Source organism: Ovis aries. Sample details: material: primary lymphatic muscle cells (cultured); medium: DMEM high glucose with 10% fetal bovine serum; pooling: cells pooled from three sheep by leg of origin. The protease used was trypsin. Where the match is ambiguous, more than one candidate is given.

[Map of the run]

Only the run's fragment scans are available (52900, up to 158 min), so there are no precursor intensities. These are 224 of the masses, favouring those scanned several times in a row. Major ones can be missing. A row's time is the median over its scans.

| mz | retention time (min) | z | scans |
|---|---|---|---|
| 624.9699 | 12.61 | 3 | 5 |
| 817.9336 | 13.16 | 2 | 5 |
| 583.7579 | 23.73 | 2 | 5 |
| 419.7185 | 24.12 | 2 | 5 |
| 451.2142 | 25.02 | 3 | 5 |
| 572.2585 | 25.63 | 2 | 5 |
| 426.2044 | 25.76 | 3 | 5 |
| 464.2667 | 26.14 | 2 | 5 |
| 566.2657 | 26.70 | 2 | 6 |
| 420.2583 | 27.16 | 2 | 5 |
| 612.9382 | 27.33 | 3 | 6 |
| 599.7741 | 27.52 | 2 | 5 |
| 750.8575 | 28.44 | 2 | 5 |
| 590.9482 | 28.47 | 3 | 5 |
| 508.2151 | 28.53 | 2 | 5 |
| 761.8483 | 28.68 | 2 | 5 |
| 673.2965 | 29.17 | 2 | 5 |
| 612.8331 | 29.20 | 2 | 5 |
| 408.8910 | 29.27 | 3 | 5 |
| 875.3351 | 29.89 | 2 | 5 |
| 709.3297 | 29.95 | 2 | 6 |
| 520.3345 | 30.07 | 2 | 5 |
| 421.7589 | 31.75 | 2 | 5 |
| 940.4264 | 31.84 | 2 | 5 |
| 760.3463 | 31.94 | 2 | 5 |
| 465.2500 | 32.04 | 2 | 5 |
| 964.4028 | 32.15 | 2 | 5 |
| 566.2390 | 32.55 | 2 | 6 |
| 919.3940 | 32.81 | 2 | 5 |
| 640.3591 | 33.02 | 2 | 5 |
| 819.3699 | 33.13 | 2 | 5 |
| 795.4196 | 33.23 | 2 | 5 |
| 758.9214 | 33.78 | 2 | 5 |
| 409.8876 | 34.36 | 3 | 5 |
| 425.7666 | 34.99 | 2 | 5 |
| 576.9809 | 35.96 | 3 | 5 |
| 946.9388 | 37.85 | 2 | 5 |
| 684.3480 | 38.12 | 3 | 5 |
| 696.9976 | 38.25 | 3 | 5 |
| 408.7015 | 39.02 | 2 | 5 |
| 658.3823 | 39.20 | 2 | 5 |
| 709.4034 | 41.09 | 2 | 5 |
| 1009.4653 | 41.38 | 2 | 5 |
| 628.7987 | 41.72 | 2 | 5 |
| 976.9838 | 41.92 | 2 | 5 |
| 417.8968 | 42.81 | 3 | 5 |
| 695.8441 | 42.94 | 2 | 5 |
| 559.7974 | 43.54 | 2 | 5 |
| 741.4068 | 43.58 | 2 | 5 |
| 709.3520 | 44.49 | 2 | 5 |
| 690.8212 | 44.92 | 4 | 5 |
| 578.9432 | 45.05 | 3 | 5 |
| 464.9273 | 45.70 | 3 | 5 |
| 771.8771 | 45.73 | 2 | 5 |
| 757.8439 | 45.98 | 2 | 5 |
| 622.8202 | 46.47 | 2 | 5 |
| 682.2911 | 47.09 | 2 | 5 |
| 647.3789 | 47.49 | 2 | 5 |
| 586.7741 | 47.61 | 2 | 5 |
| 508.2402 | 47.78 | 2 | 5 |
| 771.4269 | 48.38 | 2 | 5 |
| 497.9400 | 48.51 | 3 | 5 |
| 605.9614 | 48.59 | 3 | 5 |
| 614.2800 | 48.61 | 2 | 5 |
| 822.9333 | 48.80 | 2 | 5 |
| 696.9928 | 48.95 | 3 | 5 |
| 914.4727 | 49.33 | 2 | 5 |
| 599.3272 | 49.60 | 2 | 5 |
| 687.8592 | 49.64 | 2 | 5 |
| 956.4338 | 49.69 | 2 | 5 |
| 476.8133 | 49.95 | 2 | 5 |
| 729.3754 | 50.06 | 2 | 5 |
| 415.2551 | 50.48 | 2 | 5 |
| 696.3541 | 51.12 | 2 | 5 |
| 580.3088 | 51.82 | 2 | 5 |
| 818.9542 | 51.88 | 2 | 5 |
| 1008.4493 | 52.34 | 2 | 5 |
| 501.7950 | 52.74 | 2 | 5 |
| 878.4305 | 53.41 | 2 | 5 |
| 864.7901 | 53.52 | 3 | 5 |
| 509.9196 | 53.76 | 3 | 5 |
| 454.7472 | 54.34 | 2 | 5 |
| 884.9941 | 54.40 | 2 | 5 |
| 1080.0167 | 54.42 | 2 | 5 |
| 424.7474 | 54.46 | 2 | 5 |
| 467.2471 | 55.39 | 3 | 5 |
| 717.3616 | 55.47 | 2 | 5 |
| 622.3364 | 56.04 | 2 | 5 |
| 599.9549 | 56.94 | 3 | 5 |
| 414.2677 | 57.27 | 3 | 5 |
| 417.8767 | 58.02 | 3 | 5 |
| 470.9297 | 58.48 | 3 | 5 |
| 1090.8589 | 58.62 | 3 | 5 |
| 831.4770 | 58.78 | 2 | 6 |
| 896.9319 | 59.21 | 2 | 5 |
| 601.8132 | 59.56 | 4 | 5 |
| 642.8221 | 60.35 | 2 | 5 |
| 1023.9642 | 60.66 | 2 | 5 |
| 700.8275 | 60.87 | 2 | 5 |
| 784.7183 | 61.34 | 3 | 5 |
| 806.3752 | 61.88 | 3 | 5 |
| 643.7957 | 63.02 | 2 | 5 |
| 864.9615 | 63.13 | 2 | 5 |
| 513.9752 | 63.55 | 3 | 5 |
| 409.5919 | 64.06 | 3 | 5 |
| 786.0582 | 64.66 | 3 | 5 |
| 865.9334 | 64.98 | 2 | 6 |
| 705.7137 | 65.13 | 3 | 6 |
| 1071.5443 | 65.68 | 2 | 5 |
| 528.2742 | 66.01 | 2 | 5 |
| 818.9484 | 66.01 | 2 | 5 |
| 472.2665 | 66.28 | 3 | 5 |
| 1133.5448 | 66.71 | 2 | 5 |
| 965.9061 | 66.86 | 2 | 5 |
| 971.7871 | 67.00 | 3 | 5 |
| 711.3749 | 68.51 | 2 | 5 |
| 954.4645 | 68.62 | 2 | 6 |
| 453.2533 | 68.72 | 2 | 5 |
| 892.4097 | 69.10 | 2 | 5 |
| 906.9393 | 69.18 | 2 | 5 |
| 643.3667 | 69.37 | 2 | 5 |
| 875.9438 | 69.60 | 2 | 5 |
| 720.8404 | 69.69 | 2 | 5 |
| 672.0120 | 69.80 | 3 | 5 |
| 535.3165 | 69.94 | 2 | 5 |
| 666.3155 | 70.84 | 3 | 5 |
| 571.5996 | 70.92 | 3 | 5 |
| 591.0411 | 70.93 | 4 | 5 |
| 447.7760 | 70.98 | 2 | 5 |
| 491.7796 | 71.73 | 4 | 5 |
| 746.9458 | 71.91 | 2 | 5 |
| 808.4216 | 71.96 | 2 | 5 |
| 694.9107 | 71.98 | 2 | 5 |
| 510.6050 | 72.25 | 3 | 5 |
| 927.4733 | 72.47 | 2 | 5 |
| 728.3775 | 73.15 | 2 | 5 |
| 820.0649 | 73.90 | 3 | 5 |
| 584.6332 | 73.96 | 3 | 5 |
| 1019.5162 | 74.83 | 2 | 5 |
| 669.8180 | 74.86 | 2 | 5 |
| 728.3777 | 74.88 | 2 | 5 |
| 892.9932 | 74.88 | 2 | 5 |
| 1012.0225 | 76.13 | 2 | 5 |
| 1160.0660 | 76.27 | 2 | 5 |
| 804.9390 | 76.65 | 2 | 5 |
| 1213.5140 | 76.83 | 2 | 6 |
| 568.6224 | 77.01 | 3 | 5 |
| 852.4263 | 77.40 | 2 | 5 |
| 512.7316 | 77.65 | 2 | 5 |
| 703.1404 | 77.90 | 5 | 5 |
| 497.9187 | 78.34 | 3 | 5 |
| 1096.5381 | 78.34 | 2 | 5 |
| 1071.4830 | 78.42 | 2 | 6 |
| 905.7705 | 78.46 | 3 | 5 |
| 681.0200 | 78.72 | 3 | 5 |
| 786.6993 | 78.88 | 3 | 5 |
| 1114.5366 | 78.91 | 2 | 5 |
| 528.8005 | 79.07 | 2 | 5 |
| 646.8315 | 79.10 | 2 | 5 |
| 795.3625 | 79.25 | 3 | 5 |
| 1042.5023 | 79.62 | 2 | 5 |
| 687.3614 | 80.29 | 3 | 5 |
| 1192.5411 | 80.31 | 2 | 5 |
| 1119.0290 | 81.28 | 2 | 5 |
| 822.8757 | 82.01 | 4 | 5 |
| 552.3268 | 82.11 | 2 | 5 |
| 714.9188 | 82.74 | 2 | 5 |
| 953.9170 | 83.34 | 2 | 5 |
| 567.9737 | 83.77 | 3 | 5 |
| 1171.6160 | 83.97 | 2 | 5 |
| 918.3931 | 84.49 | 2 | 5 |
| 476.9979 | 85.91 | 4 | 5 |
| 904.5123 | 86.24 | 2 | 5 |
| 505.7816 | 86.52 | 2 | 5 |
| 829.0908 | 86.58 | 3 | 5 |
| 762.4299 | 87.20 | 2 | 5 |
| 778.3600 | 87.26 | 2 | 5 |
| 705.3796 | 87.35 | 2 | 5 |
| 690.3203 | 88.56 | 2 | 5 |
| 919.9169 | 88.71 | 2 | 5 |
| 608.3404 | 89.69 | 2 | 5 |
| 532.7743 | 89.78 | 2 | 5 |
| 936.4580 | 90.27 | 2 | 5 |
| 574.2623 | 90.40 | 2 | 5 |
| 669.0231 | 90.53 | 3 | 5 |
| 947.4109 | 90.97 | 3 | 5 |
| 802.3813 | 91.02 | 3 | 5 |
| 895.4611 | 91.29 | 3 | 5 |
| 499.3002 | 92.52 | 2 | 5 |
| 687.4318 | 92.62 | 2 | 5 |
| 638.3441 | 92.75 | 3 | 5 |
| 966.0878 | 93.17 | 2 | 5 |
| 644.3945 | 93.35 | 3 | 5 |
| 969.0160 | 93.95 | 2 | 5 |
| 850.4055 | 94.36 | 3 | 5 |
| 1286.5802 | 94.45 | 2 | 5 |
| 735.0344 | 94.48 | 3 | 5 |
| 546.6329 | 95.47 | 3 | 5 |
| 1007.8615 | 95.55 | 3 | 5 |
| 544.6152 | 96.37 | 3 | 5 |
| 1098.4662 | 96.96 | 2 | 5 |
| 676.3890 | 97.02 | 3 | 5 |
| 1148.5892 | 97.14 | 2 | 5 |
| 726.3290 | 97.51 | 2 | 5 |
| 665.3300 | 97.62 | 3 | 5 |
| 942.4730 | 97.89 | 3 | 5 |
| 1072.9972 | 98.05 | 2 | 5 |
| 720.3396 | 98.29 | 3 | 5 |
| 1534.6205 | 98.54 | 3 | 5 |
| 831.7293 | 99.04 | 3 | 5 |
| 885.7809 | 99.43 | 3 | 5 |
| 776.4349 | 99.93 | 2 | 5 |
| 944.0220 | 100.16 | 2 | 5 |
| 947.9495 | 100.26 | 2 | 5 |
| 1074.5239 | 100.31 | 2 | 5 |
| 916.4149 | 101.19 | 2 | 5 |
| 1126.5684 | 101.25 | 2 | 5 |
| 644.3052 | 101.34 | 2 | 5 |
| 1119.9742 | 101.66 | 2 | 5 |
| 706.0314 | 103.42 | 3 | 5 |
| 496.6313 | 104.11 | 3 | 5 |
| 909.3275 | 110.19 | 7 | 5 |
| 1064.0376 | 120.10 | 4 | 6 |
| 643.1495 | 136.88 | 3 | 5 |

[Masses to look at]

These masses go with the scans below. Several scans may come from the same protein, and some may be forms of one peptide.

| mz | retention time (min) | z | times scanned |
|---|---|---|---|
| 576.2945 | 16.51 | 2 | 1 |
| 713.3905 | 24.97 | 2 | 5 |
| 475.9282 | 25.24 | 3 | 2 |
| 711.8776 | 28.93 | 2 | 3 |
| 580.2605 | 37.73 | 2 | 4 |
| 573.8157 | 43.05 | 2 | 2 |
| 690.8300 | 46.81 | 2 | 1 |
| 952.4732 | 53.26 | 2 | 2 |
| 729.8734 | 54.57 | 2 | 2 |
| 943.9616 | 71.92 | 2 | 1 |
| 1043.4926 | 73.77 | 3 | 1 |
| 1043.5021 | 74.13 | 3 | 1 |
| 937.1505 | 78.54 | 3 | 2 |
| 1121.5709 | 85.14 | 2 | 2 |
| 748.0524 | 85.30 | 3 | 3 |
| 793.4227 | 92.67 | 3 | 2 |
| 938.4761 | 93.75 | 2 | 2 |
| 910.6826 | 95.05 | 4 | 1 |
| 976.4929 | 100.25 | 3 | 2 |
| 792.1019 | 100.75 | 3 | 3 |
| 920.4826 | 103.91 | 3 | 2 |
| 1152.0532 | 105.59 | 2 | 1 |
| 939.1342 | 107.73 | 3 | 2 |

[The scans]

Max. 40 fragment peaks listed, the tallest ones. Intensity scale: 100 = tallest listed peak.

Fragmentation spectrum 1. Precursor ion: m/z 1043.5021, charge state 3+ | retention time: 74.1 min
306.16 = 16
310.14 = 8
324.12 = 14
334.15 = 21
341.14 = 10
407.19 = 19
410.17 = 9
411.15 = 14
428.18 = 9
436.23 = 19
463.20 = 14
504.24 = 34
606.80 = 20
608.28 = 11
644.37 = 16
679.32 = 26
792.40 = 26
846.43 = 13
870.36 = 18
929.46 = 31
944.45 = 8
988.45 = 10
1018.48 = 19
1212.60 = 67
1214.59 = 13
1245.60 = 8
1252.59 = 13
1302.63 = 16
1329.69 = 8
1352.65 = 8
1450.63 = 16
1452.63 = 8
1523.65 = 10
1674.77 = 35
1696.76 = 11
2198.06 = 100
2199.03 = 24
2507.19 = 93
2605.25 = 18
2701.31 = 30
Suggested sequence: NPESPPPPDPAWEEQQTSVLHLAGDNFR 90%
Assigned peaks: 310.14 int(PPD), 324.12 b3-NH3, 341.14 b3, 407.19 int(PPPD), 410.17 b4-H2O, 411.15 b4-NH3, 428.18 b4, 436.23 y3, 504.24 int(PPPPD), 608.28 y5, 679.32 y6, 792.40 y7, 929.46 y8, 1252.59 b23-NH3++, 1302.63 y23++, 1329.69 y12, 2198.06 y19, 2507.19 y22, 2701.31 y24

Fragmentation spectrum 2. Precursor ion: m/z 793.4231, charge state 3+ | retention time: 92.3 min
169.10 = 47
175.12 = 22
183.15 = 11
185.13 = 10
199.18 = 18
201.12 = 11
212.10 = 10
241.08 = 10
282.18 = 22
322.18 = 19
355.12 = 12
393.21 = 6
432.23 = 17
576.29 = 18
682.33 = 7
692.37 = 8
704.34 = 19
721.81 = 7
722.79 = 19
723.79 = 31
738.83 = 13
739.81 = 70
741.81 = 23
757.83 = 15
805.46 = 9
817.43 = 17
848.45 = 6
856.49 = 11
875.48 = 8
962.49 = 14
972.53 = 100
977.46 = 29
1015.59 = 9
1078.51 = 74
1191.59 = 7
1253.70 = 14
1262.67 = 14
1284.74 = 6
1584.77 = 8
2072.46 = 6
Suggested sequence: M(ox)NFLKKQIPAITC(cam)IQSQWR 90%
Assigned peaks: 175.12 y1, 282.18 int(IPA), 576.29 y4, 704.34 y5, 817.43 y6, 977.46 y7, 1078.51 y8, 1191.59 y9

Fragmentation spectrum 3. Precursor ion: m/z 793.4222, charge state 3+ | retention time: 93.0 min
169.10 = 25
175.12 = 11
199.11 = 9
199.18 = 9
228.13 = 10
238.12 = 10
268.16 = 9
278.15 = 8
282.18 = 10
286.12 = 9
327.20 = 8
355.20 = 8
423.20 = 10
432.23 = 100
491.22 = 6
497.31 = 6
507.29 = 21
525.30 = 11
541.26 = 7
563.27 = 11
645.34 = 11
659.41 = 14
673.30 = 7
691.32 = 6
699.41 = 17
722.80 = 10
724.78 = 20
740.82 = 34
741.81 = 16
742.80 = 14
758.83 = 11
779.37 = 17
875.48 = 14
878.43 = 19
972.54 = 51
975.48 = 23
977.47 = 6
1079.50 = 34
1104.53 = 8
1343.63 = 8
Suggested sequence: LLSSAFDEVYPALPTDVQTAIK 60%
Assigned peaks: 199.18 a2, 659.41 y6, 875.48 y8, 972.54 y9
Probable co-eluting peptide: GPTVGLPGISVQGLEGNLQMPGMK, 3+, precursor 794.09. Ions: 278.15 y2, 355.20 b4, 432.23 y4, 525.30 b6, 563.27 y5, 691.32 y6, 975.48 y9

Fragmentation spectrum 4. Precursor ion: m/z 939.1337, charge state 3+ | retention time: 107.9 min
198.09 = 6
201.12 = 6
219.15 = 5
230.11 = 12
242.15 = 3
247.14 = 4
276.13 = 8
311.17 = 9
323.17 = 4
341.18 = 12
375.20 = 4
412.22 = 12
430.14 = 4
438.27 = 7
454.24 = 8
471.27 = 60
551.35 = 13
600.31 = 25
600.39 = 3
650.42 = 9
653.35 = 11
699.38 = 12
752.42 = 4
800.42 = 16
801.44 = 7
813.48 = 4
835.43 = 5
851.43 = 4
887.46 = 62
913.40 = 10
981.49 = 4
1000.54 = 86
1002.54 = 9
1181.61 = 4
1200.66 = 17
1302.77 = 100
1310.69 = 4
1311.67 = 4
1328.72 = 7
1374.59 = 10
Suggested sequence: VFQSSSNYAENFIQSIISTVEPAQR 99%
Assigned peaks: 201.12 int(SI), 219.15 a2, 242.15 int(IQ), 247.14 b2, 276.13 int(FQ), 375.20 b3, 454.24 y4-NH3, 471.27 y4, 600.31 y5, 699.38 y6, 800.42 y7, 887.46 y8, 913.40 b8, 1000.54 y9, 1200.66 y11, 1310.69 y12-H2O, 1328.72 y12, 1374.59 b12

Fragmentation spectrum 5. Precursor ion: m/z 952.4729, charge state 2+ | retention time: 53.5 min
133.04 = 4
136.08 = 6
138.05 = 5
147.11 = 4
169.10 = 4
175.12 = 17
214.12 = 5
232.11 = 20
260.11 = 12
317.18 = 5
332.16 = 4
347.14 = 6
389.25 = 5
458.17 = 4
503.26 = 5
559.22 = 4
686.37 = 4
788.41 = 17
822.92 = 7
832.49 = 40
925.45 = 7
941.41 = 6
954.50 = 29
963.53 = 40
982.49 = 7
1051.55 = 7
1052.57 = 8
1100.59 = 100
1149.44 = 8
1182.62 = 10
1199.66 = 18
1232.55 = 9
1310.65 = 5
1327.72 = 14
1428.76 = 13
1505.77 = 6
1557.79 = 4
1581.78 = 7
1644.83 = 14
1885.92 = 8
Suggested sequence: C(cam)VSETQVHMGSVTVTLR 99%
Assigned peaks: 133.04 a1, 175.12 y1, 232.11 a2, 260.11 b2, 347.14 b3, 389.25 y3, 458.17 b4-H2O, 559.22 b5-H2O, 822.92 y15++, 832.49 y8, 941.41 b8, 963.53 y9, 1100.59 y10, 1182.62 y11-NH3, 1199.66 y11, 1327.72 y12, 1428.76 y13, 1644.83 y15

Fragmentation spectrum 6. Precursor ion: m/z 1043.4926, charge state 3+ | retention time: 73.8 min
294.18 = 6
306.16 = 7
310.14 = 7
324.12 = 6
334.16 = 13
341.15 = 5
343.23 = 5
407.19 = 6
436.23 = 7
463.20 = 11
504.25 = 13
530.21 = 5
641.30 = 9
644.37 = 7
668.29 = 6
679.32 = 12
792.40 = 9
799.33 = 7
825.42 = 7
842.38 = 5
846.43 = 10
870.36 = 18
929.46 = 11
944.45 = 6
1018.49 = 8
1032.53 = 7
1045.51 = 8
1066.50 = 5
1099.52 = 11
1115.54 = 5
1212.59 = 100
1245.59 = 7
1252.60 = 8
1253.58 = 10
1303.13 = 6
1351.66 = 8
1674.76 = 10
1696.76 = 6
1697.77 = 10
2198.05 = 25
Same precursor as scan 1 and at about the same time. The peaks in common include that scan's b3, y3, y6, y7, y8 and y19.
Suggested sequence: NPESPPPPDPAWEEQQTSVLHLAGDNFR 90%
Assigned peaks: 310.14 int(PPD), 324.12 b3-NH3, 341.15 b3, 407.19 int(PPPD), 436.23 y3, 504.25 int(PPPPD), 679.32 y6, 792.40 y7, 929.46 y8, 1245.59 y22-NH3++, 1252.60 b23-NH3++, 2198.05 y19

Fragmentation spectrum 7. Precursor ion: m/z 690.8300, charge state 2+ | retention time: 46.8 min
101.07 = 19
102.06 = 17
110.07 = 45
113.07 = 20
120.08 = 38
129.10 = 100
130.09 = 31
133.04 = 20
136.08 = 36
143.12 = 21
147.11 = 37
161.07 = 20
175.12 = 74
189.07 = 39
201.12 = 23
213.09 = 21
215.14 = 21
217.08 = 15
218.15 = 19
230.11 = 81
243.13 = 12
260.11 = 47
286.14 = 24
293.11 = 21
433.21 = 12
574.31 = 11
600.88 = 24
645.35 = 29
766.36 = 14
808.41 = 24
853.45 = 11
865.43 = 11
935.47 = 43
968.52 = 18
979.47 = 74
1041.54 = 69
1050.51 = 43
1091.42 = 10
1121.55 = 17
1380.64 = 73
Suggested sequence: GMAAAGNYAWVNR 99%
Assigned peaks: 136.08 immonium Y, 161.07 a2, 175.12 y1, 189.07 b2, 260.11 b3, 574.31 y4, 645.35 y5, 808.41 y6, 979.47 y8, 1050.51 y9, 1121.55 y10, 1380.64 prec

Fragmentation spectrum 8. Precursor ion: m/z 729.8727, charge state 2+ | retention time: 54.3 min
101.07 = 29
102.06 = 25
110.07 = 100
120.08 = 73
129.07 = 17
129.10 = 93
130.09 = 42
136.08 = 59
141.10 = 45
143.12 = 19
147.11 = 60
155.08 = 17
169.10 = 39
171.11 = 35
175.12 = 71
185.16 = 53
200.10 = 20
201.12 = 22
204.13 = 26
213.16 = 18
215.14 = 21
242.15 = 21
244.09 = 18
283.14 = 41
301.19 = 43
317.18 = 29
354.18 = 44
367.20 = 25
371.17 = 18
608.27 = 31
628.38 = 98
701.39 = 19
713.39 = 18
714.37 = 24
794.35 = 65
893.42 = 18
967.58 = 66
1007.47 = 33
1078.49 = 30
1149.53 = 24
Suggested sequence: VLPANAVWMENSK 99%
Assigned peaks: 102.06 immonium E, 129.10 y1-H2O, 130.09 y1-NH3, 147.11 y1, 185.16 a2, 213.16 b2, 283.14 int(PAN), 354.18 int(PANA), 608.27 y5, 794.35 y6, 893.42 y7, 1078.49 y9, 1149.53 y10

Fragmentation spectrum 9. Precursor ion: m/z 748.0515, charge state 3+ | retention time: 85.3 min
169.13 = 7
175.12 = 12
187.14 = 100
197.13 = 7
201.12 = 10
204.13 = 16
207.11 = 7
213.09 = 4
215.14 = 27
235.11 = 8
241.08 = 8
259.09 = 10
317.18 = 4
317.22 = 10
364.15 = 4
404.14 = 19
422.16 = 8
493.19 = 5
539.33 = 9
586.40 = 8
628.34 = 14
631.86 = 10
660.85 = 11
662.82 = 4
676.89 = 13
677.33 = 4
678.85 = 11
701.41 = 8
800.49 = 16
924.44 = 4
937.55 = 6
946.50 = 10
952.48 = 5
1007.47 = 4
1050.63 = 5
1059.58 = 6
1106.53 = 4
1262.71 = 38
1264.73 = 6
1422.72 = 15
Suggested sequence: TIEEYAIC(cam)PDLHVDLGVLGK 99%
Assigned peaks: 187.14 a2, 197.13 b2-H2O, 204.13 y2, 207.11 int(YA-CO), 213.09 int(PD), 215.14 b2, 235.11 int(YA), 241.08 int(EE-H2O), 259.09 int(EE), 317.22 y3, 364.15 int(EYA), 404.14 int(EEY-H2O), 422.16 int(EEY), 493.19 int(EEYA), 586.40 y6, 631.86 y12++, 800.49 y8, 937.55 y9, 1050.63 y10, 1262.71 y12

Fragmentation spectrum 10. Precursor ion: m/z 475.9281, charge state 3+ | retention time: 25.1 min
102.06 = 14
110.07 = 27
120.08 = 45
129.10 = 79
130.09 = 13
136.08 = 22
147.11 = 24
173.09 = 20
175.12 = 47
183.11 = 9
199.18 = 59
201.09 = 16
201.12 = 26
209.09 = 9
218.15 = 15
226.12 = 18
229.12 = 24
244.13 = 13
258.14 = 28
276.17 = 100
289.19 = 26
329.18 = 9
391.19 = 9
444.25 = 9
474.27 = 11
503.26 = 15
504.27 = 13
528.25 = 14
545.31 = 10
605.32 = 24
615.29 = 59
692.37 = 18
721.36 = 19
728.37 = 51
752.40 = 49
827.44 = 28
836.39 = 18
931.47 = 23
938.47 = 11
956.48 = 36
Suggested sequence: LIDKEVISHDTR 98%
Assigned peaks: 102.06 immonium E, 110.07 immonium H, 175.12 y1, 183.11 int(IS-H2O), 199.18 a2, 201.12 int(IS), 229.12 int(ID), 244.13 int(DK), 258.14 int(KE), 276.17 y2, 391.19 y3, 528.25 y4, 615.29 y5, 728.37 y6, 827.44 y7, 938.47 y8-H2O, 956.48 y8

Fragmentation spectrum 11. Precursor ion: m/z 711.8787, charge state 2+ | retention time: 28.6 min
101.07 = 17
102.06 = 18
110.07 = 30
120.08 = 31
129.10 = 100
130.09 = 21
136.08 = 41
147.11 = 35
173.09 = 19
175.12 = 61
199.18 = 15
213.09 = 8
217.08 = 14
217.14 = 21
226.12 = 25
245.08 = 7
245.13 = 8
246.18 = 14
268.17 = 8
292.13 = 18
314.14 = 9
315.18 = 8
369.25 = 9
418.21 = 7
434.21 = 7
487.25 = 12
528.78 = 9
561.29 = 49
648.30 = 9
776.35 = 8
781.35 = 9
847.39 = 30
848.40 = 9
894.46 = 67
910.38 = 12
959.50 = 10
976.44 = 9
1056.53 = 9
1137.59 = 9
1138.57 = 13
Suggested sequence: ATLDKPSSETFVK 90%
Assigned peaks: 102.06 immonium E, 120.08 immonium F, 129.10 y1-H2O, 130.09 y1-NH3, 147.11 y1, 173.09 b2, 246.18 y2, 268.17 b3-H2O, 894.46 y8, 1137.59 y10

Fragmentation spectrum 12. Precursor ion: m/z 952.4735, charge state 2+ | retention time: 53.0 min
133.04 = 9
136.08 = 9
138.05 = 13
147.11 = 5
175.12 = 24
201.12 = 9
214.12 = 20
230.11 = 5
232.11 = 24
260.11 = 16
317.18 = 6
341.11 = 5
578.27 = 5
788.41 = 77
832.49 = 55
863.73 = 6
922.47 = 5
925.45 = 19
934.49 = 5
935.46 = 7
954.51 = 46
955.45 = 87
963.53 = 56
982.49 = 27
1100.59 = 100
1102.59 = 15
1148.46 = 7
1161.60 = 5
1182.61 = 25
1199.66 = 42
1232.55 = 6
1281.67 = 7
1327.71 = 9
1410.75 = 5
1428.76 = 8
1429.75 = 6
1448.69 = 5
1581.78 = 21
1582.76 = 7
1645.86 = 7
The same precursor as scan 5 and at about the same time. The peaks in common include that scan's b2, y1, y8, y9, y10, y11, y12 and y13.
Suggested sequence: C(cam)VSETQVHMGSVTVTLR 99%
Assigned peaks: 133.04 a1, 175.12 y1, 201.12 int(VT), 230.11 int(TQ), 232.11 a2, 260.11 b2, 832.49 y8, 963.53 y9, 1100.59 y10, 1199.66 y11, 1327.71 y12, 1410.75 y13-H2O, 1428.76 y13

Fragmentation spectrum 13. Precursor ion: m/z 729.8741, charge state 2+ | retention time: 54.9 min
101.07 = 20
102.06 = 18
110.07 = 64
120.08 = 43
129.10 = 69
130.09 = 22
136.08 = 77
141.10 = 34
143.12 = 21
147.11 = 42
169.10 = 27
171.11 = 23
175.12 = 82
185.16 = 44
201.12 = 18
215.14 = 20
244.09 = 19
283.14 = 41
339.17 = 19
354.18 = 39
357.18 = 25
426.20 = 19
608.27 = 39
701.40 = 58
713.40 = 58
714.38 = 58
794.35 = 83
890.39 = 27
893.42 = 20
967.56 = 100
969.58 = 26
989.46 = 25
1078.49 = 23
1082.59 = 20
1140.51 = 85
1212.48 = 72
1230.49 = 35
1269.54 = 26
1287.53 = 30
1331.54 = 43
The same precursor as scan 8. Shared peaks include scan 8's y1, y5, y6, y7 and y9.
Suggested sequence: VLPANAVWMENSK 90%
Assigned peaks: 102.06 immonium E, 129.10 y1-H2O, 130.09 y1-NH3, 147.11 y1, 185.16 a2, 608.27 y5, 794.35 y6, 893.42 y7, 1078.49 y9

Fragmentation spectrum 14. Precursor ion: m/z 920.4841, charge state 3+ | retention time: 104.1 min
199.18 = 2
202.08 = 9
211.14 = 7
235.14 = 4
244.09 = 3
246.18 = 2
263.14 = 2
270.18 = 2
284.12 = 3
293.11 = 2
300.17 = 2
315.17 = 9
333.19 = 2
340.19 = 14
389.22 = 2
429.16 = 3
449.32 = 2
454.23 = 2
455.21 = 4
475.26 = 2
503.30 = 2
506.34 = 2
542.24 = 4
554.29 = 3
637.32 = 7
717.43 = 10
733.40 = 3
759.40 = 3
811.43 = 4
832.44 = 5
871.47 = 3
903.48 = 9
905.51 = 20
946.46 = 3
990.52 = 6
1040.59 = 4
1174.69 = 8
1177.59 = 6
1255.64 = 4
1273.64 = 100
Suggested sequence: SNLVGMGVIPLEYLPGESADTLGLTGR 90%
Assigned peaks: 202.08 b2, 211.14 int(IP), 270.18 int(LVG), 284.12 int(PGE), 293.11 int(EY), 315.17 b3, 333.19 y3, 340.19 int(PLE), 454.23 b5-NH3, 503.30 y5, 637.32 y13++, 717.43 y7, 832.44 y8, 871.47 b9, 903.48 y9, 990.52 y10, 1255.64 y13-H2O, 1273.64 y13

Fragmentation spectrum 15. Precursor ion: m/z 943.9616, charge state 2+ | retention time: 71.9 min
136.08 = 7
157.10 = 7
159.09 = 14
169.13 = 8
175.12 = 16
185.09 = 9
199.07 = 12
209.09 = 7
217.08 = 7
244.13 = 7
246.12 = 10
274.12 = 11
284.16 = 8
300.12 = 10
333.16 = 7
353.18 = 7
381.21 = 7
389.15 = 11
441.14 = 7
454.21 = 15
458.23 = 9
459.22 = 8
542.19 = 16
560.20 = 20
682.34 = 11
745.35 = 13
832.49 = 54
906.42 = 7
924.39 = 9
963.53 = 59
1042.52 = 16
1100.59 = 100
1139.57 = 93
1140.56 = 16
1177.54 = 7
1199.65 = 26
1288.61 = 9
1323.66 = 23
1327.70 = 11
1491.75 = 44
Suggested sequence: C(pyrocam)VSETQVHMGSVTVTLR 35%
Assigned peaks: 175.12 y1, 199.07 int(SE-H2O), 217.08 int(SE), 244.13 int(GSV), 441.14 b4-H2O, 542.19 b5-H2O, 560.20 b5, 832.49 y8, 924.39 b8, 963.53 y9, 1100.59 y10, 1199.65 y11, 1327.70 y12

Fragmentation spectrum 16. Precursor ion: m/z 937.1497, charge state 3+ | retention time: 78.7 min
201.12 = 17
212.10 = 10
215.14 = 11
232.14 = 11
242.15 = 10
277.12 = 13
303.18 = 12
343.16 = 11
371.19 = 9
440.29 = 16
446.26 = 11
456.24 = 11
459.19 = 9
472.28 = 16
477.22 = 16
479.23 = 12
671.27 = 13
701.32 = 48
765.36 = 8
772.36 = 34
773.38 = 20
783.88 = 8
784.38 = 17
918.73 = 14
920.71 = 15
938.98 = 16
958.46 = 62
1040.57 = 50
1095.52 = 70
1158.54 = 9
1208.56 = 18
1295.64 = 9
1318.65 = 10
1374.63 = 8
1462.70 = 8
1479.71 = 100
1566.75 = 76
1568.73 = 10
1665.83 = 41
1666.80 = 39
Suggested sequence: TATSLAEGLSLVVSPSSIHSVAPENEGR with an M+1 precursor 90%
Assigned peaks: 201.12 int(SL), 232.14 y2, 343.16 b4-H2O, 371.19 int(LAEG), 456.24 b5-H2O, 701.32 y6, 772.36 y7, 783.88 y15++, 784.38 y15++ 13C, 958.46 y9, 1095.52 y10, 1295.64 y12, 1462.70 y14-NH3, 1479.71 y14, 1566.75 y15, 1665.83 y16

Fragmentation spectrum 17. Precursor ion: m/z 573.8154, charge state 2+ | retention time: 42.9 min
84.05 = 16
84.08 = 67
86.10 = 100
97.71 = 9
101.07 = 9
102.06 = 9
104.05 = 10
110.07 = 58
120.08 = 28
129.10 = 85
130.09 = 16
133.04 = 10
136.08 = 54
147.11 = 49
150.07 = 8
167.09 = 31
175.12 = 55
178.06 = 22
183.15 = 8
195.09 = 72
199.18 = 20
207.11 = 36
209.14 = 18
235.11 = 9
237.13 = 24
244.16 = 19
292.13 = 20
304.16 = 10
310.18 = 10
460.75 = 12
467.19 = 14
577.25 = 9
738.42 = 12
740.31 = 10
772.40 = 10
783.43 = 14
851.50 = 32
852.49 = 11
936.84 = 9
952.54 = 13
Suggested sequence: GHTLTLTFTR 90%
Assigned peaks: 86.10 immonium L/I, 110.07 immonium H, 120.08 immonium F, 167.09 a2, 175.12 y1, 195.09 b2, 310.18 y5-H2O++, 851.50 y7, 952.54 y8

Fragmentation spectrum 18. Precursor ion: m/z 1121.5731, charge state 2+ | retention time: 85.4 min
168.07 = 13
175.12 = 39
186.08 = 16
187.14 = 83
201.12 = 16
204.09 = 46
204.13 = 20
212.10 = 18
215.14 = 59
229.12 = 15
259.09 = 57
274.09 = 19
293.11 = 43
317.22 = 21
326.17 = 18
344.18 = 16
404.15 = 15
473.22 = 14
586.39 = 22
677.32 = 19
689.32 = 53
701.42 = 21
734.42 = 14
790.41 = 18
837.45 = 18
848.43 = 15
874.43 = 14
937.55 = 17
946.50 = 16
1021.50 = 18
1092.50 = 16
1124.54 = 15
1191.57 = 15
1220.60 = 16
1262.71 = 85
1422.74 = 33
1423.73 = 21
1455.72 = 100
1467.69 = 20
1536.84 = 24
The same neutral mass as scan 9, in a different charge state and at about the same time. Recurring here: scan 9's b2, y2, y3, y6, y9 and y12.
Suggested sequence: TIEEYAIC(cam)PDLHVDLGVLGK 99%
Assigned peaks: 187.14 a2, 201.12 int(DL-CO), 204.13 y2, 215.14 b2, 229.12 int(DL), 259.09 int(EE), 293.11 int(EY), 317.22 y3, 326.17 b3-H2O, 344.18 b3, 473.22 b4, 586.39 y6, 677.32 int(PDLHVD), 689.32 b6-H2O, 701.42 y7, 937.55 y9, 1262.71 y12, 1422.74 y13

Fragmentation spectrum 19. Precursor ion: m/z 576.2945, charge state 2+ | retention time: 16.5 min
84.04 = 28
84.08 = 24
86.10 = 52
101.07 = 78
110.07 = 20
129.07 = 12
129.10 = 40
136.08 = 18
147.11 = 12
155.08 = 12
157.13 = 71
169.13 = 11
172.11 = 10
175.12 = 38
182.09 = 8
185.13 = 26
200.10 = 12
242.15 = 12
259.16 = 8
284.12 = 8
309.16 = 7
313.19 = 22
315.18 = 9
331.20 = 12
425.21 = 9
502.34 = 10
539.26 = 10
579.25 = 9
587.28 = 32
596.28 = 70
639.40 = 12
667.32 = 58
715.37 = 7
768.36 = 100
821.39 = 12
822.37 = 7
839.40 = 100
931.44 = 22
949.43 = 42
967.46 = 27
Suggested sequence: ALQATAGNSYR 99%
Assigned peaks: 84.04 immonium Q-NH3, 86.10 immonium L/I, 101.07 immonium Q, 129.07 int(AG), 136.08 immonium Y, 157.13 a2, 172.11 int(QA-CO), 175.12 y1, 185.13 b2, 200.10 int(QA), 242.15 int(LQ), 313.19 b3, 425.21 y3, 539.26 y4, 579.25 y5-NH3, 596.28 y5, 667.32 y6, 768.36 y7, 821.39 y8-H2O, 822.37 y8-NH3, 839.40 y8, 967.46 y9

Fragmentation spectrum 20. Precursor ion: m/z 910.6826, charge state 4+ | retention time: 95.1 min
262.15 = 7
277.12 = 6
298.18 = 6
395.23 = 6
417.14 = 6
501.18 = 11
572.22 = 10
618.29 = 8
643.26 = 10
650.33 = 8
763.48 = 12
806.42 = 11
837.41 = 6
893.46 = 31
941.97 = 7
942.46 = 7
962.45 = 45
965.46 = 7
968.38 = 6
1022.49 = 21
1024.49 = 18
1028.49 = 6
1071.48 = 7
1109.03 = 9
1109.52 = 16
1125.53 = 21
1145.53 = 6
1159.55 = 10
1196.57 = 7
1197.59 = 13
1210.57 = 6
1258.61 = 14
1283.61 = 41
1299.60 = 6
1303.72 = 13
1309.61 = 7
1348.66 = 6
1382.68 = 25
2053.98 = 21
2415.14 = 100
Suggested sequence: not identified

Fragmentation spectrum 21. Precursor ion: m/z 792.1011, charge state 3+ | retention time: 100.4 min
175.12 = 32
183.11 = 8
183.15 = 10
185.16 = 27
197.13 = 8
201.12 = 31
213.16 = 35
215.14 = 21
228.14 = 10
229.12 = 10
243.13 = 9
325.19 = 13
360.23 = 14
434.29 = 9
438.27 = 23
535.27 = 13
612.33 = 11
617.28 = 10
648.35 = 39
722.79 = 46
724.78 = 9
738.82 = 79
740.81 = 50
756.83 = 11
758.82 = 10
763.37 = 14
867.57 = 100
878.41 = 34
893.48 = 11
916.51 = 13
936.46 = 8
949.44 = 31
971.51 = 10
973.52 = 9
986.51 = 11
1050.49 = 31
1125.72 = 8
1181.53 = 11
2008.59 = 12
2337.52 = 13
Suggested sequence: none found

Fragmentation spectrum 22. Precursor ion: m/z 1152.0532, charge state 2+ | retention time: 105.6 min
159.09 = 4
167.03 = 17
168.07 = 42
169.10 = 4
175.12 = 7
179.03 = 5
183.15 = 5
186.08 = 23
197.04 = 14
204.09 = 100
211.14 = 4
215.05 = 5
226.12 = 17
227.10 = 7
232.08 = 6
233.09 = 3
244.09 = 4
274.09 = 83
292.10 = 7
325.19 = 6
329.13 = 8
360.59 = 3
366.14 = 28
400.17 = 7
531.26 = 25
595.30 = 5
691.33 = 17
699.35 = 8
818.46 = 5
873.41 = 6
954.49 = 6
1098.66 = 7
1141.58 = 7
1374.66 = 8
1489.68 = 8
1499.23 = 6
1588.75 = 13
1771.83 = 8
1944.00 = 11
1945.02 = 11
Suggested sequence: ESLNASIVDAINQAADC(cam)WGIR 80%
Assigned peaks: 159.09 immonium W, 175.12 y1, 691.33 y5, 1374.66 y12, 1489.68 y13, 1588.75 y14, 1771.83 y16-NH3

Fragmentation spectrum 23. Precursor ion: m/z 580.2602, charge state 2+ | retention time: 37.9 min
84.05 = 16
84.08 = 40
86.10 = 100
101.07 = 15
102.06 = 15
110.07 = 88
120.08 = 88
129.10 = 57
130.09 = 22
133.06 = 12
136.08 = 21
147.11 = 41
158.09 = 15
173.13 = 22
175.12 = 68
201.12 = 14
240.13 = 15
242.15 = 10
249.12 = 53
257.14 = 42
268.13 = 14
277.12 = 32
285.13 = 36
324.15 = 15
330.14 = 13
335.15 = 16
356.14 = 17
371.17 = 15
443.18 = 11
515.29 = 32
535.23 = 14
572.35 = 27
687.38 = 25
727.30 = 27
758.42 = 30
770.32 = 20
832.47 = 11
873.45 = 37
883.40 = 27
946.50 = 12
Suggested sequence: FELSGC(cam)TSMK 90%
Assigned peaks: 84.05 immonium E-H2O, 84.08 immonium K-NH3, 86.10 immonium L/I, 102.06 immonium E, 120.08 immonium F, 129.10 y1-H2O, 130.09 y1-NH3, 147.11 y1, 249.12 a2, 277.12 b2, 770.32 y7, 883.40 y8

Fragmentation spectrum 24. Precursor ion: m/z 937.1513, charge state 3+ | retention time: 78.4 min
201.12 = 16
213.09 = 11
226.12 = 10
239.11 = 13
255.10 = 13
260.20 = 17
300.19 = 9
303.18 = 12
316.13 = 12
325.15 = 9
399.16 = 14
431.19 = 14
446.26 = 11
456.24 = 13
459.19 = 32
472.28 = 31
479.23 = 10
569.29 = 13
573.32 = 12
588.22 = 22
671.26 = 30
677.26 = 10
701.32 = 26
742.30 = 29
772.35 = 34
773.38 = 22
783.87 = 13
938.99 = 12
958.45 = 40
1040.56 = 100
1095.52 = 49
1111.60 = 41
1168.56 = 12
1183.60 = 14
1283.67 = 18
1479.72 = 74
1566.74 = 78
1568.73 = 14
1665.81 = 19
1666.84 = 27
Suggested sequence: TATSLAEGLSLVVSPSSIHSVAPENEGR with an M+1 precursor 90%
Assigned peaks: 300.19 int(SLV), 456.24 b5-H2O, 701.32 y6, 772.35 y7, 783.87 y15++, 958.45 y9, 1095.52 y10, 1479.72 y14, 1566.74 y15, 1665.81 y16

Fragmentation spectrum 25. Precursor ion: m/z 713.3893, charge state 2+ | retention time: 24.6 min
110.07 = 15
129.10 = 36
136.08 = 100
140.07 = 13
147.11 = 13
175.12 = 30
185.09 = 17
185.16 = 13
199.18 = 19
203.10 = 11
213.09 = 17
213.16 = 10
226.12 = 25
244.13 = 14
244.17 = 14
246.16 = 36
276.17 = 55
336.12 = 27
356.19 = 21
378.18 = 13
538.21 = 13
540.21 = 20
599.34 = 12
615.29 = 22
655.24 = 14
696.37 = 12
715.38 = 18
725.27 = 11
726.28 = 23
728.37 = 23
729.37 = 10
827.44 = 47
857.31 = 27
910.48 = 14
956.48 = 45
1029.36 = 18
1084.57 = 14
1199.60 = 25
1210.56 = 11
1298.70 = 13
The same neutral mass as scan 10, in a different charge state and at about the same time. Recurring here: that scan's y1, y2, y5, y6, y7 and y8.
Suggested sequence: LIDKEVISHDTR 99%
Assigned peaks: 110.07 immonium H, 175.12 y1, 199.18 a2, 276.17 y2, 599.34 b5, 615.29 y5, 728.37 y6, 827.44 y7, 956.48 y8, 1084.57 y9, 1199.60 y10

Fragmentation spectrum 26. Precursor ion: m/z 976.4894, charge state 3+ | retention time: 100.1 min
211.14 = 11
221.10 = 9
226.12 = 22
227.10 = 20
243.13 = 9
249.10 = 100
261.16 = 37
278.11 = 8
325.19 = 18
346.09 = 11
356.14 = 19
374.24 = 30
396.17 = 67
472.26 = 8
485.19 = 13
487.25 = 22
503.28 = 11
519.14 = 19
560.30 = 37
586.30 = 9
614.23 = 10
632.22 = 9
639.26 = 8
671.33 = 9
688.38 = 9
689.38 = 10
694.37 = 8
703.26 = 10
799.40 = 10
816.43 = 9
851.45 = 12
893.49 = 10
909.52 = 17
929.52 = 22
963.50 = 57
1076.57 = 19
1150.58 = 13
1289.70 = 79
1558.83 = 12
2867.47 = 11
Suggested sequence: GPAFVNPLILESPEEEELFQQGELNK 90%
Assigned peaks: 226.12 b3, 261.16 y2, 325.19 int(NPL), 356.14 int(PEE), 374.24 y3, 472.26 b5, 485.19 int(PEEE), 503.28 y4, 560.30 y5, 586.30 b6, 614.23 int(PEEEE), 671.33 y6-NH3, 799.40 y7-NH3, 816.43 y7, 909.52 b9, 963.50 y8, 1076.57 y9

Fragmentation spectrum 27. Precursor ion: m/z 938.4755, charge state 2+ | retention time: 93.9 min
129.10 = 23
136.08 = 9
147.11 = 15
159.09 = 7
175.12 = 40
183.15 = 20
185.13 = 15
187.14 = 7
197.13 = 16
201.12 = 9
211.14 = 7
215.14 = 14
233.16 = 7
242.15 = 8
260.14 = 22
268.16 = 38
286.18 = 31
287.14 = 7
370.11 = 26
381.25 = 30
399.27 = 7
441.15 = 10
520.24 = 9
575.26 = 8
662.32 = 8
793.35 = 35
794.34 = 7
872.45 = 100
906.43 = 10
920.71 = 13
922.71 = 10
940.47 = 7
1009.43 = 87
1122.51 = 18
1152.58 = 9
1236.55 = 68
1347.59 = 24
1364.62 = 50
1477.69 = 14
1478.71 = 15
Suggested sequence: ALTLLQNITDC(cam)LSEER 99%
Assigned peaks: 175.12 y1, 185.13 b2, 187.14 int(LT-CO), 197.13 int(LT-H2O), 201.12 int(LS), 215.14 int(LT), 242.15 int(LQ), 268.16 b3-H2O, 286.18 b3, 287.14 y2-NH3, 381.25 b4-H2O, 399.27 b4, 520.24 y4, 793.35 y6, 1009.43 y8, 1122.51 y9, 1236.55 y10, 1347.59 y11-NH3, 1364.62 y11, 1477.69 y12

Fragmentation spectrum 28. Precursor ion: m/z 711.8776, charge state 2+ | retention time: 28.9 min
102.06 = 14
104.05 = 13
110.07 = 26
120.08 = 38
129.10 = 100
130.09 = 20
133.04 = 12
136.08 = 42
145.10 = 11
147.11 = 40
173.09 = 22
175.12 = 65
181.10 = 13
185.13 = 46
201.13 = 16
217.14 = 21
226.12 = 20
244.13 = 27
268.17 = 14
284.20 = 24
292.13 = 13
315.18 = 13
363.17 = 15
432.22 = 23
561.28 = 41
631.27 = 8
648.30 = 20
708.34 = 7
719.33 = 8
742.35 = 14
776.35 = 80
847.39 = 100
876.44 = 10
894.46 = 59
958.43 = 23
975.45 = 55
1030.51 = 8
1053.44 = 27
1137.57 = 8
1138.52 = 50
Same precursor as scan 11 and at about the same time. Shared peaks include that scan's b2, y1, y8 and y10.
Suggested sequence: ATLDKPSSETFVK 90%
Assigned peaks: 102.06 immonium E, 120.08 immonium F, 129.10 y1-H2O, 130.09 y1-NH3, 145.10 a2, 147.11 y1, 173.09 b2, 268.17 b3-H2O, 876.44 y8-H2O, 894.46 y8, 1030.51 b10, 1137.57 y10

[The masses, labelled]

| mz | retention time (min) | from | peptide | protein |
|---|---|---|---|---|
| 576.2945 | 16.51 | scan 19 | ALQATAGNSYR | LAMP1 |
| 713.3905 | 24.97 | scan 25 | LIDKEVISHDTR | CYB5R3 |
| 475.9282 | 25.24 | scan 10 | LIDKEVISHDTR | CYB5R3 |
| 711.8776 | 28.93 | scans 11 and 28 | ATLDKPSSETFVK | HSD17B12 |
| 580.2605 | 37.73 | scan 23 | FELSGC(cam)TSMK | CCN family member 2 (A0A836D0U9) |
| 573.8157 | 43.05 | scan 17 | GHTLTLTFTR | LAMP1 |
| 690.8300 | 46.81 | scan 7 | GMAAAGNYAWVNR | RTCB |
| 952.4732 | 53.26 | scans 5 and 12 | C(cam)VSETQVHMGSVTVTLR | LAMP1 |
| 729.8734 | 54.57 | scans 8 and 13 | VLPANAVWMENSK | ACOT9 |
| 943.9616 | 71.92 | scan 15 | C(pyrocam)VSETQVHMGSVTVTLR (only a guess) | LAMP1, if the peptide is right |
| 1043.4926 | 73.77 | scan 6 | NPESPPPPDPAWEEQQTSVLHLAGDNFR | PDIA5 |
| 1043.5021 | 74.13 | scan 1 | NPESPPPPDPAWEEQQTSVLHLAGDNFR | PDIA5 |
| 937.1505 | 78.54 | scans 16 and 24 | TATSLAEGLSLVVSPSSIHSVAPENEGR with an M+1 precursor | TMEM43 |
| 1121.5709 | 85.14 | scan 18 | TIEEYAIC(cam)PDLHVDLGVLGK | Phosphoglucomutase-1 (A0A836AD08) |
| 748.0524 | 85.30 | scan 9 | TIEEYAIC(cam)PDLHVDLGVLGK | Phosphoglucomutase-1 (A0A836AD08) |
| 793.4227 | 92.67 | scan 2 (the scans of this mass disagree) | M(ox)NFLKKQIPAITC(cam)IQSQWR | - |
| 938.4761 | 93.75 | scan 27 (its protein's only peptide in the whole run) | ALTLLQNITDC(cam)LSEER | ARMC10 (rests on one peptide) |
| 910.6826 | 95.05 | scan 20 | no label | - |
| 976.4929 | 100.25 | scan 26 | GPAFVNPLILESPEEEELFQQGELNK | ACOT9 |
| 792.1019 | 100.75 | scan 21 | no label | - |
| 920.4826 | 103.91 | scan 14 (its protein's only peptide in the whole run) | SNLVGMGVIPLEYLPGESADTLGLTGR | Cytoplasmic aconitate hydratase (A0A836AM81) (rests on one peptide) |
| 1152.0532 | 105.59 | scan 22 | ESLNASIVDAINQAADC(cam)WGIR (uncertain) | STOML2, if the peptide is right |
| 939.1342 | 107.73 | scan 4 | VFQSSSNYAENFIQSIISTVEPAQR | Phosphoglucomutase-1 (A0A836AD08) |

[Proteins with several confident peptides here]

- Scans 4, 9 and 18: 2 peptides of Phosphoglucomutase-1 (JEQ12_000415, A0A836AD08). These scans cover residues 297-321 and 422-441 of its 831 residues.
- Scans 5, 12, 17 and 19: 3 peptides of Lysosomal associated membrane protein 1 (LAMP1, A0AC11DAH8). These scans cover residues 103-112, 161-177 and 329-339 of its 419 residues. Scan 15 may belong here too.
- Scans 8, 13 and 26: 2 peptides of Acyl-CoA thioesterase 9 (ACOT9, A0AC11CEX8). These scans cover residues 219-244 and 287-299 of its 446 residues.